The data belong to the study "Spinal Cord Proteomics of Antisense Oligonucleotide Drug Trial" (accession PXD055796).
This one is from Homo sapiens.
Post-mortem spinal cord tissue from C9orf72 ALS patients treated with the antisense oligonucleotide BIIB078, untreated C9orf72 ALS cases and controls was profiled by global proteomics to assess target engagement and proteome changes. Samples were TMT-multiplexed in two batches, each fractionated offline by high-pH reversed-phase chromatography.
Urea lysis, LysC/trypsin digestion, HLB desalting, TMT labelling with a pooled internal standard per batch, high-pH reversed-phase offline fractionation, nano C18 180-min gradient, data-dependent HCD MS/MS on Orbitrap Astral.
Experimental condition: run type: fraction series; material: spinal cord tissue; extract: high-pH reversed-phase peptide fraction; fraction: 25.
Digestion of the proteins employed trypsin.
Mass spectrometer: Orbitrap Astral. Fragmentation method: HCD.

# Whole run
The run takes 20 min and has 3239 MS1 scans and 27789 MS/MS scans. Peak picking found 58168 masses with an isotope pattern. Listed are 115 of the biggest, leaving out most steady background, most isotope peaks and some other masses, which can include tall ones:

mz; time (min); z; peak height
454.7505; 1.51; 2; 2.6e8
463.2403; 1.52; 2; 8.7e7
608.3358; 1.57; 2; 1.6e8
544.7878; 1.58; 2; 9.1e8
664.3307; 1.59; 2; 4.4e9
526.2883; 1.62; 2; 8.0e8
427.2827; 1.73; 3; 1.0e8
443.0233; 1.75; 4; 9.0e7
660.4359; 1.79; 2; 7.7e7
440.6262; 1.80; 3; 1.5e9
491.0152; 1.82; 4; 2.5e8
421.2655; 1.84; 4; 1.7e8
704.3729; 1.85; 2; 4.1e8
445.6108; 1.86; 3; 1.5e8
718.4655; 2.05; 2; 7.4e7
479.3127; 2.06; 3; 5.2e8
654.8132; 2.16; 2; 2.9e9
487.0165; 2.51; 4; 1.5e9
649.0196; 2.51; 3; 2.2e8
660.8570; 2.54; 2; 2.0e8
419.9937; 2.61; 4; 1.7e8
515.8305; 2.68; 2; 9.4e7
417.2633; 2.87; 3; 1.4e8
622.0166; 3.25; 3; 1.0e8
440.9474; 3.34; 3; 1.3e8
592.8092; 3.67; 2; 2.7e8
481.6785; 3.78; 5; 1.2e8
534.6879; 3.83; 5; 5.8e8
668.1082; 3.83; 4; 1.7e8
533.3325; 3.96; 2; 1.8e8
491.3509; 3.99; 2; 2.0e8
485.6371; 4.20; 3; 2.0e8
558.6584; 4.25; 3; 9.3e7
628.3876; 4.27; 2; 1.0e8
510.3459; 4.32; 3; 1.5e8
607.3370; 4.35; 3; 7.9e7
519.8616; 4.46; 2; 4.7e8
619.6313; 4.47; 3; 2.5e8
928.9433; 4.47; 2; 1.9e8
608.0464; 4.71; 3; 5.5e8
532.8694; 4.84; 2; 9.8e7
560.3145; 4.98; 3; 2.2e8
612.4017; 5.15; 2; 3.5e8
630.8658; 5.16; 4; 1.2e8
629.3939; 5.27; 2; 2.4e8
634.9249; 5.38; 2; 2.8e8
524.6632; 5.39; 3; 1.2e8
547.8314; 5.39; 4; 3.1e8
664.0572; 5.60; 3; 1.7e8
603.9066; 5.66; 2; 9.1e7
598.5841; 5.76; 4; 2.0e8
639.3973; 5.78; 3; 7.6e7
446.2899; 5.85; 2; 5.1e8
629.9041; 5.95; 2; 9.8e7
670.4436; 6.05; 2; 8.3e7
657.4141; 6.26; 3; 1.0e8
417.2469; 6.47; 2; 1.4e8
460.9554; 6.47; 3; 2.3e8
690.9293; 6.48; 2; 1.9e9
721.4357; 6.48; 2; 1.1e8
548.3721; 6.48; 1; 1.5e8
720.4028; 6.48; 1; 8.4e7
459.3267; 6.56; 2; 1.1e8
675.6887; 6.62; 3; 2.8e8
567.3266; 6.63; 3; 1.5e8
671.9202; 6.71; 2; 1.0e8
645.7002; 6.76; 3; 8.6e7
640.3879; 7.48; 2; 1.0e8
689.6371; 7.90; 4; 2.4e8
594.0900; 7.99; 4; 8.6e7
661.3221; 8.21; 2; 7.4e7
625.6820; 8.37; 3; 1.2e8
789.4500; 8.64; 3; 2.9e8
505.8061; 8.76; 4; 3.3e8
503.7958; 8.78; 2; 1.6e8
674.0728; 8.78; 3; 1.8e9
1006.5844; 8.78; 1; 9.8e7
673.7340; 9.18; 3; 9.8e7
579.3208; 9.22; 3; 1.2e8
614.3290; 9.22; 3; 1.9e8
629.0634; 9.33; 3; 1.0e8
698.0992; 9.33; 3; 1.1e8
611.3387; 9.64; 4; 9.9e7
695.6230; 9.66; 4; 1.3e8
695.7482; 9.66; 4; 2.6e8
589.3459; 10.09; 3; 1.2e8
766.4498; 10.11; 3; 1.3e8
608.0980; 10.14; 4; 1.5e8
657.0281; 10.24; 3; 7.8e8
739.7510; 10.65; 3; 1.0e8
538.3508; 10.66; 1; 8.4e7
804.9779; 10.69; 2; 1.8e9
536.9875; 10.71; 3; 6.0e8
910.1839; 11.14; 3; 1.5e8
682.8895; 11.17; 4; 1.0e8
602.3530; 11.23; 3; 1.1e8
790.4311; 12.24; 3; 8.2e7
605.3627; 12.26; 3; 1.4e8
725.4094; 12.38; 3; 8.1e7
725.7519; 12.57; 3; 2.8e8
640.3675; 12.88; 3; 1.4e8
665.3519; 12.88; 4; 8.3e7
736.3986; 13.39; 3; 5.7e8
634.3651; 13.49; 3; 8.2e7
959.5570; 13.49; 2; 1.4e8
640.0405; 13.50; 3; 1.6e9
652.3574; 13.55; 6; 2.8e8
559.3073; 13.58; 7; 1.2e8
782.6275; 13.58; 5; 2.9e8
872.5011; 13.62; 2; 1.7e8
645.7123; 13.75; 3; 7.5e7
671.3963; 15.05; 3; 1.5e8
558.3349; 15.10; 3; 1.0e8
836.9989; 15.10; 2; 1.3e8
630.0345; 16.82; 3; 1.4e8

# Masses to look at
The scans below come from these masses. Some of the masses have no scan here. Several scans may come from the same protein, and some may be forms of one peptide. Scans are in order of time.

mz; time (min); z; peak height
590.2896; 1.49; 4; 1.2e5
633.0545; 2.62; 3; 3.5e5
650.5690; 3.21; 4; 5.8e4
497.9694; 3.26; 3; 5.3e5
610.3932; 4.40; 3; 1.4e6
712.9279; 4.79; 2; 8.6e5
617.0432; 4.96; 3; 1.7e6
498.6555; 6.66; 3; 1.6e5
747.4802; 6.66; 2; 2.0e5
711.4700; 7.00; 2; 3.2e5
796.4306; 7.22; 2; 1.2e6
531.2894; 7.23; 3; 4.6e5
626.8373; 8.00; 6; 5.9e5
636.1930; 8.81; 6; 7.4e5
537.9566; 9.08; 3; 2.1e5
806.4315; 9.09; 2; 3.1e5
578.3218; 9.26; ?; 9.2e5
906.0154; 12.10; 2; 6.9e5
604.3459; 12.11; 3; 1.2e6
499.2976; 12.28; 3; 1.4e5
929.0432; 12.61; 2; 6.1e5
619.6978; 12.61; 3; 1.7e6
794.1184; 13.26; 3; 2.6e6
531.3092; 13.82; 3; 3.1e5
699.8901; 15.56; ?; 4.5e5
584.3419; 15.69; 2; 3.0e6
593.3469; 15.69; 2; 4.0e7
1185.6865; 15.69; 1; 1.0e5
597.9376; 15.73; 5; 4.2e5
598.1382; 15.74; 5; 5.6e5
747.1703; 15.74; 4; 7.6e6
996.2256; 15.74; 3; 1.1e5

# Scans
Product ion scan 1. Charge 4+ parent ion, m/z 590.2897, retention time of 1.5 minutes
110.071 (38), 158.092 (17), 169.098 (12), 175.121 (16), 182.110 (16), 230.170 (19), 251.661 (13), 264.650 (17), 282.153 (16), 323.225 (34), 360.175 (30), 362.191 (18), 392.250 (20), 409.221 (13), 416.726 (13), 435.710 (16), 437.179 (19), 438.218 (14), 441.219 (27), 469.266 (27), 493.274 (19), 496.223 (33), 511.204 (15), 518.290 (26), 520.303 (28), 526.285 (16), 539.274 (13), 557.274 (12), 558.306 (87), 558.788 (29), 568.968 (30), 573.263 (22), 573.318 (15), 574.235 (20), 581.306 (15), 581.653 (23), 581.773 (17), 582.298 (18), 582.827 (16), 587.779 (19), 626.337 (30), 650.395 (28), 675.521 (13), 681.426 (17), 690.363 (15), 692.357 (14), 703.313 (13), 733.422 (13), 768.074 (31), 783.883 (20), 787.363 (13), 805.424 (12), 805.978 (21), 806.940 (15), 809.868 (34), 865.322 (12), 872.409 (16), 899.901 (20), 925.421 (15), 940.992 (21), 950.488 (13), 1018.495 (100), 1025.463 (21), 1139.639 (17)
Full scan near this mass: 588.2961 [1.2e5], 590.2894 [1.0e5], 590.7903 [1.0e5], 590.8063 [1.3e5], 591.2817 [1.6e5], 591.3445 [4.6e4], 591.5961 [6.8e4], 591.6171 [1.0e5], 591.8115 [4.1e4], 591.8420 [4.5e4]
Peak annotations: imm H at 110.07, b12-NH3^2 at 809.87, y6 at 626.34, b2 at 520.30, y4-NH3 at 441.22, b1 at 392.25, y7^2 at 362.19, y1-NH3 at 158.09, y1 at 175.12
First choice: (tmtpro)-SQPSQPSDHHETPPAAPDR
Confidence: very likely, 90%
Protein: Neural cell adhesion molecule L1-like protein (CHL1, O00533)

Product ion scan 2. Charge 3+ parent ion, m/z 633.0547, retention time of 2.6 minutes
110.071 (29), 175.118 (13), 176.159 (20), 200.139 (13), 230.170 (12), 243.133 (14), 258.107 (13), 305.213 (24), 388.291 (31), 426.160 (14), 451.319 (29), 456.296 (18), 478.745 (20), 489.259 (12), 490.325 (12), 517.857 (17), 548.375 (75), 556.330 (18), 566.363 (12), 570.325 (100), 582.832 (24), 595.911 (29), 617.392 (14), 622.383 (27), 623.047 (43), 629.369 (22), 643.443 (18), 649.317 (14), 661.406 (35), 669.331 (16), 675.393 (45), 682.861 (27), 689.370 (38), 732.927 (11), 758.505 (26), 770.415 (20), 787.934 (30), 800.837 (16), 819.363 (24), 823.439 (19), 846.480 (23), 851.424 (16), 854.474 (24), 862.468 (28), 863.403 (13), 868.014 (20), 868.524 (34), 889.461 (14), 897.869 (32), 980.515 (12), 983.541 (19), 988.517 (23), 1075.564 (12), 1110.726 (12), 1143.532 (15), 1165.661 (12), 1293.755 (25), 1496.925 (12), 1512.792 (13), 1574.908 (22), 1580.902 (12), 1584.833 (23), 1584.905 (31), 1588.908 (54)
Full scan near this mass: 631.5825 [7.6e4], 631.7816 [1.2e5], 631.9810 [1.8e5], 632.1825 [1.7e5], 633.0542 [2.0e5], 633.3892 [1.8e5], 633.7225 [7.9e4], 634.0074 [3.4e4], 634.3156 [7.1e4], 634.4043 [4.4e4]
Peak annotations: b5^2 at 570.33, y2 at 548.38, b7^2 at 675.39, y5^2 at 595.91, y1 at 451.32, y4 at 758.51, tag ion at 305.21, y3-H2O at 643.44
First choice: (tmtpro)-GC(cam)QGK(tmtpro)PLPK(tmtpro)
Confidence: very likely, 90%
Protein: Mast/stem cell growth factor receptor Kit (KIT, P10721)

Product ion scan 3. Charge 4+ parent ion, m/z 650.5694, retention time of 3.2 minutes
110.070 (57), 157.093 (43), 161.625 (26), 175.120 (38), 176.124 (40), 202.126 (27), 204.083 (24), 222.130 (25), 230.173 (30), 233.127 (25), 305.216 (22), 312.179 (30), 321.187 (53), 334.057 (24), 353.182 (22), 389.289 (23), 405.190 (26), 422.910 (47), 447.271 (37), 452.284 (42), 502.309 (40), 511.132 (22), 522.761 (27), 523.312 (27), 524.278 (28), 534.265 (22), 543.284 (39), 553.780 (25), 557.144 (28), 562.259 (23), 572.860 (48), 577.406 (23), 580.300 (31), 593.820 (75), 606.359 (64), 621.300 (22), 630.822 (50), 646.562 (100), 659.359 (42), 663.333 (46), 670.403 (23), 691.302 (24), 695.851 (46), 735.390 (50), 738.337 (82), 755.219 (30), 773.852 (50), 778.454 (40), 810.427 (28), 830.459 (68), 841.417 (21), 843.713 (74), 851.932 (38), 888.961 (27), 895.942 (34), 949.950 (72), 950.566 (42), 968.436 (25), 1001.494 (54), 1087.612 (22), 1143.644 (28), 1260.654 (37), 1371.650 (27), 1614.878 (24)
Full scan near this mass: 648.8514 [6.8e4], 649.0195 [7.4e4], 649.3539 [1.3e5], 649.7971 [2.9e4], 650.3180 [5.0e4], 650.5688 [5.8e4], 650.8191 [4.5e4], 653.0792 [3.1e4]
Peak annotations: b10^2 at 738.34, b14-H2O^2 at 949.95, imm H at 110.07, y10^2 at 630.82, b11^2 at 773.85, y1 at 175.12, y10 at 1260.65, y2 at 312.18, a2 at 524.28, y6 at 810.43, y11-H2O at 1371.65, y9-NH3^2 at 553.78, b6 at 968.44, b3-H2O at 621.30, tag ion at 305.22, b2-H2O at 534.27
First choice: (tmtpro)-C(cam)SSEEAQLEHAELQEQLHR as its M+1 isotope
Confidence: very likely, 85%
Protein: FYVE and coiled-coil domain-containing protein 1 (FYCO1, Q9BQS8)

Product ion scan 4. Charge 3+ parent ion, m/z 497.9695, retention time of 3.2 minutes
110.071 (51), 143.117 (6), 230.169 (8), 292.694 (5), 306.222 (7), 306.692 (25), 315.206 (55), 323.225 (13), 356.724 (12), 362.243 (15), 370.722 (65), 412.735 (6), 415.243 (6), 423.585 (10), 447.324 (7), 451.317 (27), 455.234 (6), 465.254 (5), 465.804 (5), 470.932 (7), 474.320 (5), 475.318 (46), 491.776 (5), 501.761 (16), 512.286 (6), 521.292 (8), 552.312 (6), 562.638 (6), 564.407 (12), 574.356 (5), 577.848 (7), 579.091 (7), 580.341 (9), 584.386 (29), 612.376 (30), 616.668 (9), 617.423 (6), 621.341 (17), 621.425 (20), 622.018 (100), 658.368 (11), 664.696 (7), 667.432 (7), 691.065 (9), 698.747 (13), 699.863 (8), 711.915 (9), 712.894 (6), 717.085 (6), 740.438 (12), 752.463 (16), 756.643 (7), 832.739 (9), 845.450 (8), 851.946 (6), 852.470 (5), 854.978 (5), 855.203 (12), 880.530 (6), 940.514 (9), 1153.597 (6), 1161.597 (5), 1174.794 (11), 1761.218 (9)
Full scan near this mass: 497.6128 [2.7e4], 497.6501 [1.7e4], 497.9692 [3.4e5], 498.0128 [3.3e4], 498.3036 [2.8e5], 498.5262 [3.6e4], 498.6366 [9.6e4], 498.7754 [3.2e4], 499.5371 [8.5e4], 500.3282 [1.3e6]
Peak annotations: b4^2 at 370.72, imm H at 110.07, b2 at 475.32, b3 at 612.38, a3 at 584.39, y1 at 451.32, b3^2 at 306.69, y3 at 621.43, y4 at 752.46, b1 at 362.24, b4 at 740.44, y2 at 564.41, b7^2 at 521.29, a2 at 447.32, b7-H2O^2 at 512.29, y5 at 880.53
First choice: (tmtpro)-GLHQMGIK(tmtpro)
Confidence: near certain, 99%
Protein: Filamin-C (FLNC, Q14315)

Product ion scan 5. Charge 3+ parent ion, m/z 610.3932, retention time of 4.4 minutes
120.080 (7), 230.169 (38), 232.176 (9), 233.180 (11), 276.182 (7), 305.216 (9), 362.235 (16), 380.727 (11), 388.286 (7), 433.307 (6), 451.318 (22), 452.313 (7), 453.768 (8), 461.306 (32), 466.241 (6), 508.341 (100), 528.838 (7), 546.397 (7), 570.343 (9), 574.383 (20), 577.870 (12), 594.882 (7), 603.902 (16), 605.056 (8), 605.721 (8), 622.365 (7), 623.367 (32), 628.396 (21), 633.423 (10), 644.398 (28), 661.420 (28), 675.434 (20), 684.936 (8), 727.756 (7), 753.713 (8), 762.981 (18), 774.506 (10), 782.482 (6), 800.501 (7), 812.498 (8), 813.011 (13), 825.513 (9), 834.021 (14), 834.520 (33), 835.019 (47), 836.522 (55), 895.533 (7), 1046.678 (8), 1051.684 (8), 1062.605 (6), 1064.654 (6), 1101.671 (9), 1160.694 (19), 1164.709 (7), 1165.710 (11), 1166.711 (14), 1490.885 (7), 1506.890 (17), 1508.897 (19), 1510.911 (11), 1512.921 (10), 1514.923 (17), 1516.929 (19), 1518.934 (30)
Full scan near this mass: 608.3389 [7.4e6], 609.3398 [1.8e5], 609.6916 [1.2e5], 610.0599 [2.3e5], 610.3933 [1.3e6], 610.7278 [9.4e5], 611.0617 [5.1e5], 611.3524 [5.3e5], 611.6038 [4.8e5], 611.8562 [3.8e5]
Peak annotations: y2 at 508.34, y3 at 623.37, b2 at 461.31, b7^2 at 661.42, y1 at 451.32, y6^2 at 628.40, b4 at 675.43, b3 at 574.38, b6^2 at 603.90, b1 at 362.24, y5^2 at 577.87, b5 at 774.51, int. TVK(tmtpro) at 633.42, tag ion at 305.22, y7^2 at 684.94, a3 at 546.40, a2 at 433.31
First choice: (tmtpro)-GVITVK(tmtpro)DGK(tmtpro)
Confidence: near certain, 99%
Protein: 60 kDa heat shock protein, mitochondrial (HSPD1, P10809)

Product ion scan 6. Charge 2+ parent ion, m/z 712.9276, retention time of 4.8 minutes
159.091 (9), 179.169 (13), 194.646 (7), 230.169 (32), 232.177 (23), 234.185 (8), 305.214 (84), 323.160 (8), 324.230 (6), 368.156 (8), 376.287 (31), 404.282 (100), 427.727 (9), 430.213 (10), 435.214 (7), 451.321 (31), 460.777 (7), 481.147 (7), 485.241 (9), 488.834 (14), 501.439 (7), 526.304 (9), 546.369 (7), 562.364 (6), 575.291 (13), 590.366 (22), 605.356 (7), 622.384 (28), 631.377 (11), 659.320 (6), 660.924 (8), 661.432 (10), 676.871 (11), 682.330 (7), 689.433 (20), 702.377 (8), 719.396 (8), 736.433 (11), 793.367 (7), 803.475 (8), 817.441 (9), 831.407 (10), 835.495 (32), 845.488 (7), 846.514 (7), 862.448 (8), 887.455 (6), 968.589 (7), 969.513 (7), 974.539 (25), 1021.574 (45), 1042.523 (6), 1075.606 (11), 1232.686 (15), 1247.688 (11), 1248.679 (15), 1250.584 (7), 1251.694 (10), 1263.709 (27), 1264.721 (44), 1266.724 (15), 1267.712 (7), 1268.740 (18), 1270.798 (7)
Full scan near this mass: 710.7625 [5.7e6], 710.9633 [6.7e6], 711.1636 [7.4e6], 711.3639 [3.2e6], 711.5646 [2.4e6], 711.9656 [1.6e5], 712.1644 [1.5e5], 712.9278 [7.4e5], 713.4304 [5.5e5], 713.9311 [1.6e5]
Peak annotations: b1 at 404.28, tag ion at 305.21, y6 at 1021.57, y5 at 835.50, y1 at 451.32, a1 at 376.29, y3 at 622.38, b6 at 974.54, b2 at 590.37, b3 at 689.43, y4 at 736.43, a3 at 661.43, imm W at 159.09, b4 at 803.48, y4-NH3 at 719.40, y3-NH3 at 605.36, a2 at 562.36
First choice: (tmtpro)-VWVNGNK(tmtpro)
Confidence: very likely, 95%
Protein: CAP-Gly domain-containing linker protein 1 (CLIP1, P30622)

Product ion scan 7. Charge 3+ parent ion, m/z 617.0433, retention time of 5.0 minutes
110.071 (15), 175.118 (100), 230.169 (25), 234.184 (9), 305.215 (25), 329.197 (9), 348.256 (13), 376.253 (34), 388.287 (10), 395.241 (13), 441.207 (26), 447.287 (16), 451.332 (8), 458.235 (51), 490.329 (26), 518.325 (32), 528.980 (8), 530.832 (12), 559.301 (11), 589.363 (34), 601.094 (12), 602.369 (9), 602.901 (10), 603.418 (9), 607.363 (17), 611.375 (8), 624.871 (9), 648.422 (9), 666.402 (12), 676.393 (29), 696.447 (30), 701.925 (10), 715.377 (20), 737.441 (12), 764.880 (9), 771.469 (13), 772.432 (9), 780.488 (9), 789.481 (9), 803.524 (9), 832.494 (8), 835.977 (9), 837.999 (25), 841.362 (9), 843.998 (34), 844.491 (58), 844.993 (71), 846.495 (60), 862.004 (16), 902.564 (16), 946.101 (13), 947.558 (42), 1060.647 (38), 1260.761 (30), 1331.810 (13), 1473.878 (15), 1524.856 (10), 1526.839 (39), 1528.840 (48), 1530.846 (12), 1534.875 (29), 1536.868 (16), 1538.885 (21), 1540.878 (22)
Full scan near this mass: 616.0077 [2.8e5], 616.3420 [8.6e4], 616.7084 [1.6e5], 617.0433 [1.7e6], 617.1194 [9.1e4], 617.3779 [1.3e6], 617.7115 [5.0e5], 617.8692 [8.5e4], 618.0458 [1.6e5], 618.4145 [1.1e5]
Peak annotations: y1 at 175.12, y4 at 458.24, y6 at 947.56, y7 at 1060.65, b1 at 376.25, b4 at 589.36, b3 at 518.33, b9^2 at 696.45, y9 at 1260.76, b5 at 676.39, a3 at 490.33, y4-NH3 at 441.21, b12^2 at 838.00, tag ion at 305.22, b7 at 902.56, b2 at 447.29, y12 at 1473.88, b6-H2O at 771.47, a1 at 348.26, y10 at 1331.81, y10^2 at 666.40, y7^2 at 530.83, y12^2 at 737.44, y11^2 at 701.93, int. LGK(tmtpro) at 603.42, b11^2 at 780.49, b6 at 789.48, precursor-NH3^3 at 611.38
First choice: (tmtpro)-AAAASILGK(tmtpro)PADR
Confidence: near certain, 99%
Protein: D-dopachrome decarboxylase (DDT, P30046) (or a close relative)

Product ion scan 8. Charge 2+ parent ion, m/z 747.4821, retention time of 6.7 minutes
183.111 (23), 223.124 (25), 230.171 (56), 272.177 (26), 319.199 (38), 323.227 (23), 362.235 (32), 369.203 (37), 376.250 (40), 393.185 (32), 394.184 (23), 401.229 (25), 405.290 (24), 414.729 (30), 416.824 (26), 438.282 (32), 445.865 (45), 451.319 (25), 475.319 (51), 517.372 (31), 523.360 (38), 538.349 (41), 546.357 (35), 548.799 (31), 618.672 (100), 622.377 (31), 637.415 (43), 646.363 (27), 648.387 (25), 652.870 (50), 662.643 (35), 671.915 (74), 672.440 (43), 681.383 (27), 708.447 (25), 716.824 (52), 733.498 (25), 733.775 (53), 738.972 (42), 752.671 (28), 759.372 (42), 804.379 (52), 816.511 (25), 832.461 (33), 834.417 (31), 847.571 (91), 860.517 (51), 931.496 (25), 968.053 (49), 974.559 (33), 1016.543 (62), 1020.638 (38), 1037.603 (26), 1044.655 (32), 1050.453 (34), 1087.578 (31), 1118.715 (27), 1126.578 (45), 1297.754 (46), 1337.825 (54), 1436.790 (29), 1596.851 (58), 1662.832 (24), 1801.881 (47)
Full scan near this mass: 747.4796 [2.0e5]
Peak annotations: b2 at 475.32, y3 at 637.42, precursor-NH3^2 at 738.97, y2 at 538.35, b1 at 376.25, y8 at 1118.72, y1 at 451.32
First choice: (tmtpro)-AVPVVSVSK(tmtpro)
Confidence: very likely, 90%
Protein: Mast/stem cell growth factor receptor Kit (KIT, P10721)

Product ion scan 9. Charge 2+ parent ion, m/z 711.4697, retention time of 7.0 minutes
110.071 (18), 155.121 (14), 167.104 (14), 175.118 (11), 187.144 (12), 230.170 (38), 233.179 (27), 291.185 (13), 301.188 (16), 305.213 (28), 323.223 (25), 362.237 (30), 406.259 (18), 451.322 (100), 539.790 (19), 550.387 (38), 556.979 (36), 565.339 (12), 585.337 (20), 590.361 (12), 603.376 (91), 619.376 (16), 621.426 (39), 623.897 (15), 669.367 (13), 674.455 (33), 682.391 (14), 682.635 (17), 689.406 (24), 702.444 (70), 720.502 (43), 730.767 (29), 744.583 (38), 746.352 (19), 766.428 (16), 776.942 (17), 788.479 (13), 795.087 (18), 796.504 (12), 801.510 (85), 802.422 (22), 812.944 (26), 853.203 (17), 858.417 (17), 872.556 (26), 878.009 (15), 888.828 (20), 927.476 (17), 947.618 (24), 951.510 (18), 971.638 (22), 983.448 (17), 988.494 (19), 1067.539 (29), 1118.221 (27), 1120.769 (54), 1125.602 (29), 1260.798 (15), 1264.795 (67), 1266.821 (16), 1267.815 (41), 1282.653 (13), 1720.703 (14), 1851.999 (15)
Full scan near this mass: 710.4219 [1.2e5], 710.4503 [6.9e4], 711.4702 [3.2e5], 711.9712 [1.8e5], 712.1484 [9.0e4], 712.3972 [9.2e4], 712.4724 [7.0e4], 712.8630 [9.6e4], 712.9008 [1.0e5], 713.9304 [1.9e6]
Peak annotations: y1 at 451.32, b3 at 603.38, b5 at 801.51, b4 at 702.44, y4 at 720.50, y3 at 621.43, y2 at 550.39, a4 at 674.46, b1 at 362.24, tag ion at 305.21, b6 at 872.56, y6 at 947.62, b7 at 971.64
First choice: (tmtpro)-GLQVVAVK(tmtpro)
Confidence: near certain, 99%
Protein: 60 kDa heat shock protein, mitochondrial (HSPD1, P10809) (or a close relative)

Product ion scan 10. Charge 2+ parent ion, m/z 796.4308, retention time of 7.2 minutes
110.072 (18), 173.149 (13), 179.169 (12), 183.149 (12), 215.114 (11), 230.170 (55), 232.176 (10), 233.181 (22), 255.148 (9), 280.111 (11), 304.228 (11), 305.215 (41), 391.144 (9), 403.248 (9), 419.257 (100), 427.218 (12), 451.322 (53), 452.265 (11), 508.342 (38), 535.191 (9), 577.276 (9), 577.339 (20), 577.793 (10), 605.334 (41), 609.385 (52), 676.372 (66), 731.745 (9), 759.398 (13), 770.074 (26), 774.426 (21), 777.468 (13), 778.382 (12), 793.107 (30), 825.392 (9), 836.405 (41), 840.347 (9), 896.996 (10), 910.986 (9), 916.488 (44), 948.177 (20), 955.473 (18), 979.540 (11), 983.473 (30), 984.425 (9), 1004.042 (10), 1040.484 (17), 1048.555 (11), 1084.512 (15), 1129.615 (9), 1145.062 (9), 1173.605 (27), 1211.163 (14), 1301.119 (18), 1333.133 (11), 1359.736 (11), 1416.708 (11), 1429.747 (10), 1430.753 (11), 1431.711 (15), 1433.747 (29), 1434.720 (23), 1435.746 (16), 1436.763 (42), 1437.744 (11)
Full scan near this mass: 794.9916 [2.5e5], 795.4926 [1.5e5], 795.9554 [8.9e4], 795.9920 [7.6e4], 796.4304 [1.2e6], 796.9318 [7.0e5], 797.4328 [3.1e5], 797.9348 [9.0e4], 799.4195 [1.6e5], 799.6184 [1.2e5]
Peak annotations: b1 at 419.26, b3 at 676.37, y1 at 451.32, y3 at 609.39, y5 at 916.49, b2 at 605.33, tag ion at 305.22, b4 at 836.41, y2 at 508.34, b5 at 983.47, y7 at 1173.61, a2 at 577.34, a5 at 955.47, b6 at 1084.51
First choice: (tmtpro)-NWAC(cam)FTGK(tmtpro)
Confidence: near certain, 99%
Protein: Dipeptidyl peptidase 1 (CTSC, P53634)

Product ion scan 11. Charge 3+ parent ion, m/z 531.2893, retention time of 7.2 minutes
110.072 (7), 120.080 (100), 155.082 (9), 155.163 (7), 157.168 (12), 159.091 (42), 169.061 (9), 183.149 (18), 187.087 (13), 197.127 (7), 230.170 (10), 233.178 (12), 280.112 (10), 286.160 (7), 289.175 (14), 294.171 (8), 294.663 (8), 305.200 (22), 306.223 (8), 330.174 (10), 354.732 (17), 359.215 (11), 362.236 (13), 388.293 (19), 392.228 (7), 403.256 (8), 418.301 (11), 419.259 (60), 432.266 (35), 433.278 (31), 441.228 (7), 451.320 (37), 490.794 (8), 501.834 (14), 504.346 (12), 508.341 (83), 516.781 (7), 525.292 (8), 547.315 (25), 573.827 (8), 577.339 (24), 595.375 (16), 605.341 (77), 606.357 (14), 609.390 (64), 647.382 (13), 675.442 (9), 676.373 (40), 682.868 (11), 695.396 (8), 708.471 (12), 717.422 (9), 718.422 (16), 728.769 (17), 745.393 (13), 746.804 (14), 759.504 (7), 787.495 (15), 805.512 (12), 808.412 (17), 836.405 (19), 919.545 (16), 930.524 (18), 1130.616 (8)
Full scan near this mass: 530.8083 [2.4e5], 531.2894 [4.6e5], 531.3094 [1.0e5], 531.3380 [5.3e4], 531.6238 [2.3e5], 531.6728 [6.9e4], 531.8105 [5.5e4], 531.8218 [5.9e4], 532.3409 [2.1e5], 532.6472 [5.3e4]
Same neutral mass as scan 10, in a different charge state and at about the same time. Recurring here: scan 10's b1, b2, b3, b4, y1, y2 and y3.
Peak annotations: imm F at 120.08, y2 at 508.34, b2 at 605.34, y3 at 609.39, b1 at 419.26, imm W at 159.09, b3 at 676.37, y1 at 451.32, a2 at 577.34, y3^2 at 305.20, b4 at 836.41, a4 at 808.41, precursor-H2O^3 at 525.29
First choice: (tmtpro)-NWAC(cam)FTGK(tmtpro)
Confidence: near certain, 99%
Protein: Dipeptidyl peptidase 1 (CTSC, P53634)

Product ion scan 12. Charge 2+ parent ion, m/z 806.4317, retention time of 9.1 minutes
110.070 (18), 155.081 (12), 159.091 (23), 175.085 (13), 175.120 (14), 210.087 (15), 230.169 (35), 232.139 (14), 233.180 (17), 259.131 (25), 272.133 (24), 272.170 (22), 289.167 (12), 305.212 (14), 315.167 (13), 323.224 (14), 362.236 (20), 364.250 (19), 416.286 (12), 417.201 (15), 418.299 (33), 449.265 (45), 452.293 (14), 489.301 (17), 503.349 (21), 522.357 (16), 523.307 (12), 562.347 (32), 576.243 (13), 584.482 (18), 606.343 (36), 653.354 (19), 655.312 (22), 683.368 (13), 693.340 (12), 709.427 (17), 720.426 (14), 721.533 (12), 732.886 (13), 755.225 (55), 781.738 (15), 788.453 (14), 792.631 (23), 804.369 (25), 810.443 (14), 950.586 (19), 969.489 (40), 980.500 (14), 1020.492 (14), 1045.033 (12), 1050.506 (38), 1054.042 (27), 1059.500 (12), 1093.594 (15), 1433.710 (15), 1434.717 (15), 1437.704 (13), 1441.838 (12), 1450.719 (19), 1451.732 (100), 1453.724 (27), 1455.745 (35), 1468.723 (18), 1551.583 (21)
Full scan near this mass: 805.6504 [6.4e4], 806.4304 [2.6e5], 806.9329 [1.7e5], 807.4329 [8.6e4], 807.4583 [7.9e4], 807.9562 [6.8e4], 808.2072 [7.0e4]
Peak annotations: b2 at 449.27, y10 at 1050.51, b3 at 562.35, y8 at 804.37, y3-NH3 at 272.13, imm W at 159.09, b1 at 362.24, b4 at 709.43, y2 at 232.14, tag ion at 305.21, y1 at 175.12, y3 at 289.17
First choice: (tmtpro)-GSIFVWASGNGGR
Confidence: near certain, 99%
Protein: Furin (FURIN, P09958) (or a close relative)

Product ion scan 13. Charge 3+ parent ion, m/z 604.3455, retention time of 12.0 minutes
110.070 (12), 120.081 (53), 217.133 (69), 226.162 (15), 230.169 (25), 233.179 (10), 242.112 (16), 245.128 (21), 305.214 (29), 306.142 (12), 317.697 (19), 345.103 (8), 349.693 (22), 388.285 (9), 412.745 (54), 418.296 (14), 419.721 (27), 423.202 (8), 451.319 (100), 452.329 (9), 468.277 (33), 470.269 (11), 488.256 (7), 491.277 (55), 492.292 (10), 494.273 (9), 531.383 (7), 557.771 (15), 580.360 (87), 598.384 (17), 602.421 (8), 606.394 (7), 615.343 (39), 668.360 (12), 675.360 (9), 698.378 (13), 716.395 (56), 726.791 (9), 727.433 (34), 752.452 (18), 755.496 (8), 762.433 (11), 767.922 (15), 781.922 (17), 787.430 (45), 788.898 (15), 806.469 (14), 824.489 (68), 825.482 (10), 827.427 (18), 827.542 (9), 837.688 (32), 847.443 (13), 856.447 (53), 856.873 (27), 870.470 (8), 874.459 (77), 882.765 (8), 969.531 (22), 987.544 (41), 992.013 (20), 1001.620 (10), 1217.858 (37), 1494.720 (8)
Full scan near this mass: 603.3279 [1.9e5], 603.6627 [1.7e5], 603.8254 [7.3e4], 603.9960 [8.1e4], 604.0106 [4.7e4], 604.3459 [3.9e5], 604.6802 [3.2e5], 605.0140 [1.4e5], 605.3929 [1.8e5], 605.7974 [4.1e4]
Peak annotations: y1 at 451.32, y2 at 580.36, b5 at 874.46, int. PF-CO at 217.13, y4 at 824.49, b3 at 716.40, y4^2 at 412.75, imm F at 120.08, b5-H2O at 856.45, b4 at 787.43, b6 at 987.54, b2 at 615.34, y3 at 727.43, b1 at 468.28, tag ion at 305.21, b6-H2O at 969.53, int. PF at 245.13, y1^2 at 226.16, y4-H2O at 806.47, b3-H2O at 698.38
First choice: (tmtpro)-YFTASLPFEK(tmtpro)
Confidence: near certain, 99%
Protein: Integrin alpha-X (ITGAX, P20702)

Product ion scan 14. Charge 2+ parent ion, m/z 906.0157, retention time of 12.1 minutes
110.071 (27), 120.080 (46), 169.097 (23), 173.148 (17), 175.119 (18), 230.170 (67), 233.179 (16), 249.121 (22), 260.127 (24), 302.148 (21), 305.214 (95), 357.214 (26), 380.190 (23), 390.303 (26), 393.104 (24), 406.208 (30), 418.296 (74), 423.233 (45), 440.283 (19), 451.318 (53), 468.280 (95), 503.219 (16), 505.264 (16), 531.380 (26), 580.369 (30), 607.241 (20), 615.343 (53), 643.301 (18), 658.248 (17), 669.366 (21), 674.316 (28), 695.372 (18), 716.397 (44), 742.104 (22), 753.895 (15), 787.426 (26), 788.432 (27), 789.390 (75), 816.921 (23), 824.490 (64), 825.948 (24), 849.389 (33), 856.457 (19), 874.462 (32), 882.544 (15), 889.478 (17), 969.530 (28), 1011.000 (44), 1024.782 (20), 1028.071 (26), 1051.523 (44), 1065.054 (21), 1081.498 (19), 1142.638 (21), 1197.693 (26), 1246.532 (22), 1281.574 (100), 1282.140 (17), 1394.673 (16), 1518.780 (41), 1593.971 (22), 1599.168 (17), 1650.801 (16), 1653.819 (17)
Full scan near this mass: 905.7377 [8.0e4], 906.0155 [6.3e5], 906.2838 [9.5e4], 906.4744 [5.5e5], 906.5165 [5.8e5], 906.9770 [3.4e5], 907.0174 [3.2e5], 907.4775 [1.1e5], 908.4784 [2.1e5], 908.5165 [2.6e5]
The same neutral mass as scan 13, in a different charge state and at about the same time. Shared peaks include scan 13's b1, b2, b3, b4, b5, y1, y2 and y4.
Peak annotations: tag ion at 305.21, b1 at 468.28, y4 at 824.49, b2 at 615.34, y1 at 451.32, imm F at 120.08, b3 at 716.40, b5 at 874.46, y2 at 580.37, b6-H2O at 969.53, b4 at 787.43, b5-H2O at 856.46, a1 at 440.28
First choice: (tmtpro)-YFTASLPFEK(tmtpro)
Confidence: near certain, 99%
Protein: Integrin alpha-X (ITGAX, P20702)

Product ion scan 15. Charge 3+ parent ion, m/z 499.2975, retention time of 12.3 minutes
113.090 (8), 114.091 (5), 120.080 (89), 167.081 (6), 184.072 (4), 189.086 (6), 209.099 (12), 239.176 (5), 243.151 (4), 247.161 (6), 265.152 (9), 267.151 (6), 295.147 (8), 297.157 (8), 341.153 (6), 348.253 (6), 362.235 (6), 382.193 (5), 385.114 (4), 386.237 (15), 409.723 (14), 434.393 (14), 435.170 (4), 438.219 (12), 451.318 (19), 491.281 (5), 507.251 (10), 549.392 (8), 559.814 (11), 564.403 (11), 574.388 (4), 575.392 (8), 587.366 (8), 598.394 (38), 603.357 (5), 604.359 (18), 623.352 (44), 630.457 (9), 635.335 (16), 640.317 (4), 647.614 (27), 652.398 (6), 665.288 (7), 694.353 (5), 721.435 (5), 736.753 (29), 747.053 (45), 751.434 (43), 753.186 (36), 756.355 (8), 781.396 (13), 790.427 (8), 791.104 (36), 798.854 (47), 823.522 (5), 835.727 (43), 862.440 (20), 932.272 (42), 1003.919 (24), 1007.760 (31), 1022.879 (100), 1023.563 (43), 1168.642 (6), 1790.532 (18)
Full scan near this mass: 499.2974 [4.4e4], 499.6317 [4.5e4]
Peak annotations: imm F at 120.08, b4 at 751.43, y2 at 598.39, y1 at 451.32, b3 at 604.36, b1 at 362.24, b2 at 491.28
First choice: (tmtpro)-GEIFFFK(tmtpro)
Confidence: toss-up, 50%
Next best: (tmtpro)-GELFFFK(tmtpro) [toss-up, 50%]
Protein: 72 kDa type IV collagenase (MMP2, P08253) (or a close relative)

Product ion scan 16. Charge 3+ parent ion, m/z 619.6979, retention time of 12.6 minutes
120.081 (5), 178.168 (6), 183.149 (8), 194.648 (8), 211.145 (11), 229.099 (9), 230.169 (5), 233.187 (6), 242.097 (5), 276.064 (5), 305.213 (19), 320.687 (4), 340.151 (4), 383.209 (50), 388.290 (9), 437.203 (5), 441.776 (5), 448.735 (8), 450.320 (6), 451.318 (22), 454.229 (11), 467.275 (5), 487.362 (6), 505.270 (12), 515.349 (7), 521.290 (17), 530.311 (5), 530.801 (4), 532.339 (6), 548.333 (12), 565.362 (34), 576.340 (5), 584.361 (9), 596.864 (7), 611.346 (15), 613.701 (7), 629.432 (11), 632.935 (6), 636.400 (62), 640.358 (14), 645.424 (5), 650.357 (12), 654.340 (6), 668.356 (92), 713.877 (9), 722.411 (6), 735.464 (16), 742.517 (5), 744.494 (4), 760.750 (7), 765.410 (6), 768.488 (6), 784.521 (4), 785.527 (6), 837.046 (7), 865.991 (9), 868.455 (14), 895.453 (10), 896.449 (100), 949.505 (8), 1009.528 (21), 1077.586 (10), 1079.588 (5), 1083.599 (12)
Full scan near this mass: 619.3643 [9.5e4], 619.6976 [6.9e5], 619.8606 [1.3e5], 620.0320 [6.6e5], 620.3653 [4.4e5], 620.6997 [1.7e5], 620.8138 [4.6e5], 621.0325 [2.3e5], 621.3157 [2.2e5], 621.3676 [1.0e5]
Peak annotations: b5 at 896.45, b3 at 668.36, y3 at 636.40, y2 at 565.36, y1 at 451.32, b6 at 1009.53, tag ion at 305.21, b2 at 521.29, y4 at 735.46, a5 at 868.46, a3 at 640.36, y2-NH3 at 548.33, int. PM at 229.10, b4 at 765.41, imm F at 120.08
First choice: (tmtpro)-ESFPMILVANK(tmtpro)
Confidence: near certain, 99%
Protein: Ras-related protein M-Ras (MRAS, O14807)

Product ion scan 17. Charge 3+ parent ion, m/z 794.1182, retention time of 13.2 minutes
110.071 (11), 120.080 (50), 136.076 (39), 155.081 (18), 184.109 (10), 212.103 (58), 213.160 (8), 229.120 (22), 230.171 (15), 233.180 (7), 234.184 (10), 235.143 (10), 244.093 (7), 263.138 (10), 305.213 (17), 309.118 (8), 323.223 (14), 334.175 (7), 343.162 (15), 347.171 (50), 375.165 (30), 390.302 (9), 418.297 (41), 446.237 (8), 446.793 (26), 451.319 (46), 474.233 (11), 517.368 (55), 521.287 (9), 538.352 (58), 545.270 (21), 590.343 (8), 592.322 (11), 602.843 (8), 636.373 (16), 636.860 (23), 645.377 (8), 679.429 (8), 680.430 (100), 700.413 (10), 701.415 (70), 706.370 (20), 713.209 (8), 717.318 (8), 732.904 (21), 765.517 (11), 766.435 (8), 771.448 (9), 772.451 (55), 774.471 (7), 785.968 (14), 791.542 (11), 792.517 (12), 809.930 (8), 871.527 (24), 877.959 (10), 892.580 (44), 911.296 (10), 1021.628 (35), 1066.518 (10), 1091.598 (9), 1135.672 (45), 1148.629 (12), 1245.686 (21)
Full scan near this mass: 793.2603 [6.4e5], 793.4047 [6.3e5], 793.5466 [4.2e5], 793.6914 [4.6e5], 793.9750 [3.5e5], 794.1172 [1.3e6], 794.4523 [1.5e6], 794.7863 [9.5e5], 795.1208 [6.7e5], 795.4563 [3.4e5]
Peak annotations: b3 at 680.43, y3 at 701.42, int. NP at 212.10, y2 at 538.35, b2 at 517.37, y4 at 772.45, y1 at 451.32, b7 at 1135.67, b5 at 892.58, b1 at 418.30, imm Y at 136.08, b6 at 1021.63, int. PGGY at 375.17, y5 at 871.53, int. VE at 229.12, int. PGGYVA at 545.27, y9 at 1245.69, int. PG at 155.08, tag ion at 305.21, int. VEN at 343.16, y8 at 1148.63, int. PGGYV at 474.23, int. VY-CO at 235.14, int. NP-CO at 184.11, int. VY at 263.14, a1 at 390.30, y7 at 1091.60, int. LV at 213.16, int. EN at 244.09, int. YVA at 334.18
First choice: (tmtpro)-LVYLVENPGGYVAYSK(tmtpro)
Confidence: near certain, 99%
Protein: Transferrin receptor protein 1 (TFRC, P02786)

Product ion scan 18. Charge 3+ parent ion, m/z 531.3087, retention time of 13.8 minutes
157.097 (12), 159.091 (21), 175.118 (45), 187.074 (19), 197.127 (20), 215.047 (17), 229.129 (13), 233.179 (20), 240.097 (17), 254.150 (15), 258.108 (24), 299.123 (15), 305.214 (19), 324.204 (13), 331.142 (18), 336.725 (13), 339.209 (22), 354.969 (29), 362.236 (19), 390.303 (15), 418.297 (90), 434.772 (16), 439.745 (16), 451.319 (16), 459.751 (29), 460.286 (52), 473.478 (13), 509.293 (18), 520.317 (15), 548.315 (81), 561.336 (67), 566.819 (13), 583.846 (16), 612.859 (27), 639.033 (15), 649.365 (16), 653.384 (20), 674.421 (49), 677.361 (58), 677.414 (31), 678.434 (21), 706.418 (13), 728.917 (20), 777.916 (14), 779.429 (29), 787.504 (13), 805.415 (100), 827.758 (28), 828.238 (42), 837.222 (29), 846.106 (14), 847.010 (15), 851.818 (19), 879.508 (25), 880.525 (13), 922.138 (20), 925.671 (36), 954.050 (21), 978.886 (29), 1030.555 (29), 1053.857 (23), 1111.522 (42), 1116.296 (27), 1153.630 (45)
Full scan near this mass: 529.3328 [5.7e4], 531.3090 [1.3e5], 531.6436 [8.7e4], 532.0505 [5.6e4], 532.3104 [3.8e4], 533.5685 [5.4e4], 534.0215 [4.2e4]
Peak annotations: b4 at 805.42, b2 at 548.32, y5 at 561.34, b3 at 677.36, y4 at 460.29, y6 at 674.42, y1 at 175.12, imm W at 159.09, tag ion at 305.21, b1 at 362.24, a3 at 649.37, a2 at 520.32, y7 at 787.50, y2-NH3 at 229.13
First choice: (tmtpro)-GWEQLLTTIAR
Confidence: near certain, 99%
Protein: Alpha-actinin-4 (ACTN4, O43707) (or a close relative)

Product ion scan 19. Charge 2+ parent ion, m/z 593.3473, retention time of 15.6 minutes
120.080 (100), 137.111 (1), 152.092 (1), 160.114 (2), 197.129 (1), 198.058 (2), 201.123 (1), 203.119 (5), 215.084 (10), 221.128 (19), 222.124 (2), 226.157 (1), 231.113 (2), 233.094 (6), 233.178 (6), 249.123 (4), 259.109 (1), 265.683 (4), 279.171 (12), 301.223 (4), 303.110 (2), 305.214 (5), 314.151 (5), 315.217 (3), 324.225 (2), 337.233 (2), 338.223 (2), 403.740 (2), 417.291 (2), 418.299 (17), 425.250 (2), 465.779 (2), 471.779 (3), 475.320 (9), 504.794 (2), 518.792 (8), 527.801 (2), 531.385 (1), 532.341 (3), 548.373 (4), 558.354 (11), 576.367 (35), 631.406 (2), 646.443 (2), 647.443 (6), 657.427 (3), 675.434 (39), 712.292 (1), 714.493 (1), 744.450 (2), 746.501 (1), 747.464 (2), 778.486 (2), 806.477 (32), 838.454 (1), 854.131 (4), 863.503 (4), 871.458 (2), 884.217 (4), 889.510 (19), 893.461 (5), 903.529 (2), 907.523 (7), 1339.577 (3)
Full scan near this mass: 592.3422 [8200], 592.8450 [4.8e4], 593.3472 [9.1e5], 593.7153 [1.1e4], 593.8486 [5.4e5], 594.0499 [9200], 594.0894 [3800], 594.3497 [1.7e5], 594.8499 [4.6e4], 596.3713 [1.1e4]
Peak annotations: imm F at 120.08, b4 at 675.43, b3 at 576.37, b5 at 806.48, b6-H2O at 889.51, int. TF-CO at 221.13, b1 at 418.30, y2 at 279.17, b3-H2O at 558.35, int. MT-H2O at 215.08, b2 at 475.32, b6 at 907.52, int. MT at 233.09, a4 at 647.44, tag ion at 305.21, int. TF at 249.12, a3 at 548.37, b4-H2O at 657.43, a5 at 778.49, int. TF-H2O at 231.11, int. TV at 201.12
First choice: (tmtpro)-IGTVMTFL
Confidence: near certain, 99%
Protein: D-dopachrome decarboxylase (DDT, P30046)

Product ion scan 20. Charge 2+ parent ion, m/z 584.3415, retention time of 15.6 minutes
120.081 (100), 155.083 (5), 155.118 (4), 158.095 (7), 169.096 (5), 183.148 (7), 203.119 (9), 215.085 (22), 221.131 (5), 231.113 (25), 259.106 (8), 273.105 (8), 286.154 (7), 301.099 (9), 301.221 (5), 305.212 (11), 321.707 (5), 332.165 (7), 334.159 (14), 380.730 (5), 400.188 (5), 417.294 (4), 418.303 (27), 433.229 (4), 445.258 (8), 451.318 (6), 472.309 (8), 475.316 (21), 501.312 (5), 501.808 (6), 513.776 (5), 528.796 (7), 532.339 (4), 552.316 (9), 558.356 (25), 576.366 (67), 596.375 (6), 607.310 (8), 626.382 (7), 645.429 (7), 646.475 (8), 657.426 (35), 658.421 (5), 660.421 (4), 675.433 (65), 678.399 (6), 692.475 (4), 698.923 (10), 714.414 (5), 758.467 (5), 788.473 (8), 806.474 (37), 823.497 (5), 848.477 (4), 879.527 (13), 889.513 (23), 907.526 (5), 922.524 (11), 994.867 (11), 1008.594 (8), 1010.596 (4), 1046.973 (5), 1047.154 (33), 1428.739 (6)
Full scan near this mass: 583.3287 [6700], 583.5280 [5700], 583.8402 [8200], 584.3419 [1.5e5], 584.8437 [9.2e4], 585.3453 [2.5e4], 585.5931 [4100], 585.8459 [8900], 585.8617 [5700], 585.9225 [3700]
Peak annotations: none made
First choice: unassigned

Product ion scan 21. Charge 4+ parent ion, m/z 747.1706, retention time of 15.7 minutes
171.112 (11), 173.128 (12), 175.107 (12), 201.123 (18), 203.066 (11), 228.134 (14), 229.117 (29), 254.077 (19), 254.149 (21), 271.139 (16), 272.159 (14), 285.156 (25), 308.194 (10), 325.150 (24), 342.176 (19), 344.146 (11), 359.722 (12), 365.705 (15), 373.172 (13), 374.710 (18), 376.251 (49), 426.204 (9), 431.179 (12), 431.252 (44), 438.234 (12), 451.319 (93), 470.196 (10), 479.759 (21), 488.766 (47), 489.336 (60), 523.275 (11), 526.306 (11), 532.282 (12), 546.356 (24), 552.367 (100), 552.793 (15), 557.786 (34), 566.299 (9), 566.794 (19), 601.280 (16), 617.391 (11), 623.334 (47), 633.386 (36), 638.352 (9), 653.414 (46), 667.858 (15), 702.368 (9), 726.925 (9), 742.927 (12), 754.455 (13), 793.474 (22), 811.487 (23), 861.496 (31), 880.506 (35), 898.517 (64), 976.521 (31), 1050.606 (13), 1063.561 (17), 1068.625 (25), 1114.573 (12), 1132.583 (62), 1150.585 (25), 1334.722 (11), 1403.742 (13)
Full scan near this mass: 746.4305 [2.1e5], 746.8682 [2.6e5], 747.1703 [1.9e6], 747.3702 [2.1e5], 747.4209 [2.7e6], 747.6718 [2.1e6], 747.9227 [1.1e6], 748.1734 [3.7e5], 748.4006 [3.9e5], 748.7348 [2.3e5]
Peak annotations: y2 at 552.37, y1 at 451.32, y6 at 898.52, b9-H2O at 1132.58, b2 at 489.34, b1 at 376.25, y3 at 653.41, b4 at 633.39, y6-H2O at 880.51, b6 at 861.50, b7 at 976.52, int. DL at 229.12, int. GNL at 285.16, b9 at 1150.59, y8 at 1068.63, b3 at 546.36, y5 at 811.49, y5-H2O at 793.47, int. SLA-H2O at 254.15, int. GNLG at 342.18, int. SL at 201.12, b8 at 1063.56, int. VGN at 271.14, int. SLA at 272.16, int. NL at 228.13, b12-H2O at 1403.74, y4 at 754.46, int. LGSD at 373.17, y8-H2O at 1050.61, int. SDLD at 431.18, int. SL-CO at 173.13, precursor-NH3^4 at 742.93, int. SD at 203.07, b11 at 1334.72, int. DLD at 344.15, int. LG at 171.11, y8-NH3^2 at 526.31
First choice: (tmtpro)-ALGSDLDSSLASLVGNLGISGTTTK(tmtpro)
Confidence: near certain, 99%
Protein: Clathrin coat assembly protein AP180 (SNAP91, O60641)

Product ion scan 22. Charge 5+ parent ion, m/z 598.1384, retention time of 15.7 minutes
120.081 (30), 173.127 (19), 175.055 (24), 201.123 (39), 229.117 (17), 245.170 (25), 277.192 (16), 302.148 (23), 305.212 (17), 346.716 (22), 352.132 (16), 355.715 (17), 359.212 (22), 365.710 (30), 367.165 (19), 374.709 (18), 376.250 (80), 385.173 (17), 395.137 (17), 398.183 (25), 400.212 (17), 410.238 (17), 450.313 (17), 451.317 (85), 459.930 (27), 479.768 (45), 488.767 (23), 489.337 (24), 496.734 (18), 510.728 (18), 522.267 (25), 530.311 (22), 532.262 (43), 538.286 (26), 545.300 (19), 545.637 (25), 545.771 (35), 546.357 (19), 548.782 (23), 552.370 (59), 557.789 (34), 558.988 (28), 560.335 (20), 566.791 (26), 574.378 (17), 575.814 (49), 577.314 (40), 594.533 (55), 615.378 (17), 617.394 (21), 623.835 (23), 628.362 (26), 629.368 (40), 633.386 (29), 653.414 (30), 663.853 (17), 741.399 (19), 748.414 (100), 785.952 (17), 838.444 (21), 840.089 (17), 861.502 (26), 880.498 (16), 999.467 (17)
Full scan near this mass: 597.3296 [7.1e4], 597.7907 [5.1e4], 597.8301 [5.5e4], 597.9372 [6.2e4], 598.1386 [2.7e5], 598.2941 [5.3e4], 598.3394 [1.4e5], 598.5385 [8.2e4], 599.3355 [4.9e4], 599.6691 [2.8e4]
Peak annotations: b5 at 748.41, y1 at 451.32, b1 at 376.25, y2 at 552.37, precursor-NH3^5 at 594.53, y3 at 653.41, b4 at 633.39, b6 at 861.50, b2 at 489.34, b3 at 546.36, b4-H2O at 615.38, tag ion at 305.21, y6-H2O at 880.50
First choice: (tmtpro)-ALGSDLDSSLASLVGNLGISGTTTK(tmtpro) as its M+1 isotope
Confidence: very likely, 90%
Protein: Clathrin coat assembly protein AP180 (SNAP91, O60641)

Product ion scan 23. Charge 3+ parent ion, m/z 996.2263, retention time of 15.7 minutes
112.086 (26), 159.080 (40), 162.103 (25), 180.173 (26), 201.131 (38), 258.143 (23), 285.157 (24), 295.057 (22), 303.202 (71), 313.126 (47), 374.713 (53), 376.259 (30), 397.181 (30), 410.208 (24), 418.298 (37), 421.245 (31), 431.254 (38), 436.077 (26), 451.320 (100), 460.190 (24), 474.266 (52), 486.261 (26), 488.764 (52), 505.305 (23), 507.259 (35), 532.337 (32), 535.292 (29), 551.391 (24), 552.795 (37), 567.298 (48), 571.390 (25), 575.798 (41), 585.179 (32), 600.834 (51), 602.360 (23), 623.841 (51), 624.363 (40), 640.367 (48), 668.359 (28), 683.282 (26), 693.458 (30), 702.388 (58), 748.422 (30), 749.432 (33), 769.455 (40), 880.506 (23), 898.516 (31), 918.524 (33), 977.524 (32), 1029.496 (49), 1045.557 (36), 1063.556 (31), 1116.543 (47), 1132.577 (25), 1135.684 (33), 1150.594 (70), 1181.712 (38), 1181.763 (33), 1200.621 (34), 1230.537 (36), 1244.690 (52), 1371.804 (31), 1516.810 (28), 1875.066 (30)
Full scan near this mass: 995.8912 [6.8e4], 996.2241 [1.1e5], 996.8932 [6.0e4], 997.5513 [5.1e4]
Peak annotations: y1 at 451.32, b9 at 1150.59, y9 at 1181.71, b8-H2O at 1045.56, y16^2 at 918.52, b5 iso1 at 749.43, b8 at 1063.56, y6 at 898.52, b5 at 748.42, b13-H2O at 1516.81, b9-H2O at 1132.58, y6-H2O at 880.51
First choice: (tmtpro)-ALGSDLDSSLASLVGNLGISGTTTK(tmtpro) as its M+1 isotope
Confidence: very likely, 90%
Protein: Clathrin coat assembly protein AP180 (SNAP91, O60641)

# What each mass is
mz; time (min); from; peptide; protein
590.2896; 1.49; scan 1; (tmtpro)-SQPSQPSDHHETPPAAPDR; CHL1
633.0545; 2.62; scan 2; (tmtpro)-GC(cam)QGK(tmtpro)PLPK(tmtpro); KIT
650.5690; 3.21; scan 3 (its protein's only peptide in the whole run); (tmtpro)-C(cam)SSEEAQLEHAELQEQLHR as its M+1 isotope; FYCO1 (rests on one peptide)
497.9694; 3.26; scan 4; (tmtpro)-GLHQMGIK(tmtpro); FLNC
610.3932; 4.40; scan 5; (tmtpro)-GVITVK(tmtpro)DGK(tmtpro); HSPD1
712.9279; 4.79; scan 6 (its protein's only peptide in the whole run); (tmtpro)-VWVNGNK(tmtpro); CLIP1 (rests on one peptide)
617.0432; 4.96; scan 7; (tmtpro)-AAAASILGK(tmtpro)PADR; DDT (or a close relative)
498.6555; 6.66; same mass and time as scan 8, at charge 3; (tmtpro)-AVPVVSVSK(tmtpro); KIT
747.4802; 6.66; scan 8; (tmtpro)-AVPVVSVSK(tmtpro); KIT
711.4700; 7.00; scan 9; (tmtpro)-GLQVVAVK(tmtpro); HSPD1 (or a close relative)
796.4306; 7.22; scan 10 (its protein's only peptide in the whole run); (tmtpro)-NWAC(cam)FTGK(tmtpro); CTSC (rests on one peptide)
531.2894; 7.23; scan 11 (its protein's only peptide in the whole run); (tmtpro)-NWAC(cam)FTGK(tmtpro); CTSC (rests on one peptide)
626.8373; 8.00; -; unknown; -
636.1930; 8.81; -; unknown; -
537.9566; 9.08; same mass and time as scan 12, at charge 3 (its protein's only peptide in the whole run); (tmtpro)-GSIFVWASGNGGR; FURIN (or a close relative) (rests on one peptide)
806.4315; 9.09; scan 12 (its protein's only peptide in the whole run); (tmtpro)-GSIFVWASGNGGR; FURIN (or a close relative) (rests on one peptide)
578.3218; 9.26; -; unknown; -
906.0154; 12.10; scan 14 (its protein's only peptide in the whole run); (tmtpro)-YFTASLPFEK(tmtpro); ITGAX (rests on one peptide)
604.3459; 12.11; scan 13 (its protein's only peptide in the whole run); (tmtpro)-YFTASLPFEK(tmtpro); ITGAX (rests on one peptide)
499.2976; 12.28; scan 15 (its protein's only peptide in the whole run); (tmtpro)-GEIFFFK(tmtpro) (I or L uncertain); MMP2 (or a close relative) (rests on one peptide)
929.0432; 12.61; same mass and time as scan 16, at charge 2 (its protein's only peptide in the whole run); (tmtpro)-ESFPMILVANK(tmtpro); MRAS (rests on one peptide)
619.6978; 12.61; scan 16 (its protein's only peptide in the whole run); (tmtpro)-ESFPMILVANK(tmtpro); MRAS (rests on one peptide)
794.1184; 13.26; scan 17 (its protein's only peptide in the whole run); (tmtpro)-LVYLVENPGGYVAYSK(tmtpro); TFRC (rests on one peptide)
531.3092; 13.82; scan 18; (tmtpro)-GWEQLLTTIAR; ACTN4 (or a close relative)
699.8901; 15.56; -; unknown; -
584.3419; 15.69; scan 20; unknown; -
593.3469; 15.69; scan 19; (tmtpro)-IGTVMTFL; DDT
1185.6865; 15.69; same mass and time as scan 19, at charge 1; (tmtpro)-IGTVMTFL; DDT
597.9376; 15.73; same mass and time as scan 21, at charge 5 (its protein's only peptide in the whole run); (tmtpro)-ALGSDLDSSLASLVGNLGISGTTTK(tmtpro); SNAP91 (rests on one peptide)
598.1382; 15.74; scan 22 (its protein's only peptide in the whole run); (tmtpro)-ALGSDLDSSLASLVGNLGISGTTTK(tmtpro) as its M+1 isotope; SNAP91 (rests on one peptide)
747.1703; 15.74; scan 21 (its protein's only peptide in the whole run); (tmtpro)-ALGSDLDSSLASLVGNLGISGTTTK(tmtpro); SNAP91 (rests on one peptide)
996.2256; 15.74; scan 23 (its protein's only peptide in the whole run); (tmtpro)-ALGSDLDSSLASLVGNLGISGTTTK(tmtpro) as its M+1 isotope; SNAP91 (rests on one peptide)

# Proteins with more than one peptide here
- Scans 2 and 8: 2 peptides of Mast/stem cell growth factor receptor Kit (KIT, P10721). These scans cover residues 150-158 and 210-218 of its 976 residues.
- Scans 5 and 9: 2 peptides of 60 kDa heat shock protein, mitochondrial (HSPD1, P10809). These scans cover residues 197-205 and 294-301 of its 573 residues. 1 of the peptides could also come from a close relative.
- Scans 7 and 19: 2 peptides of D-dopachrome decarboxylase (DDT, P30046). These scans cover residues 25-37 and 111-118 of its 118 residues. 1 of the peptides could also come from a close relative.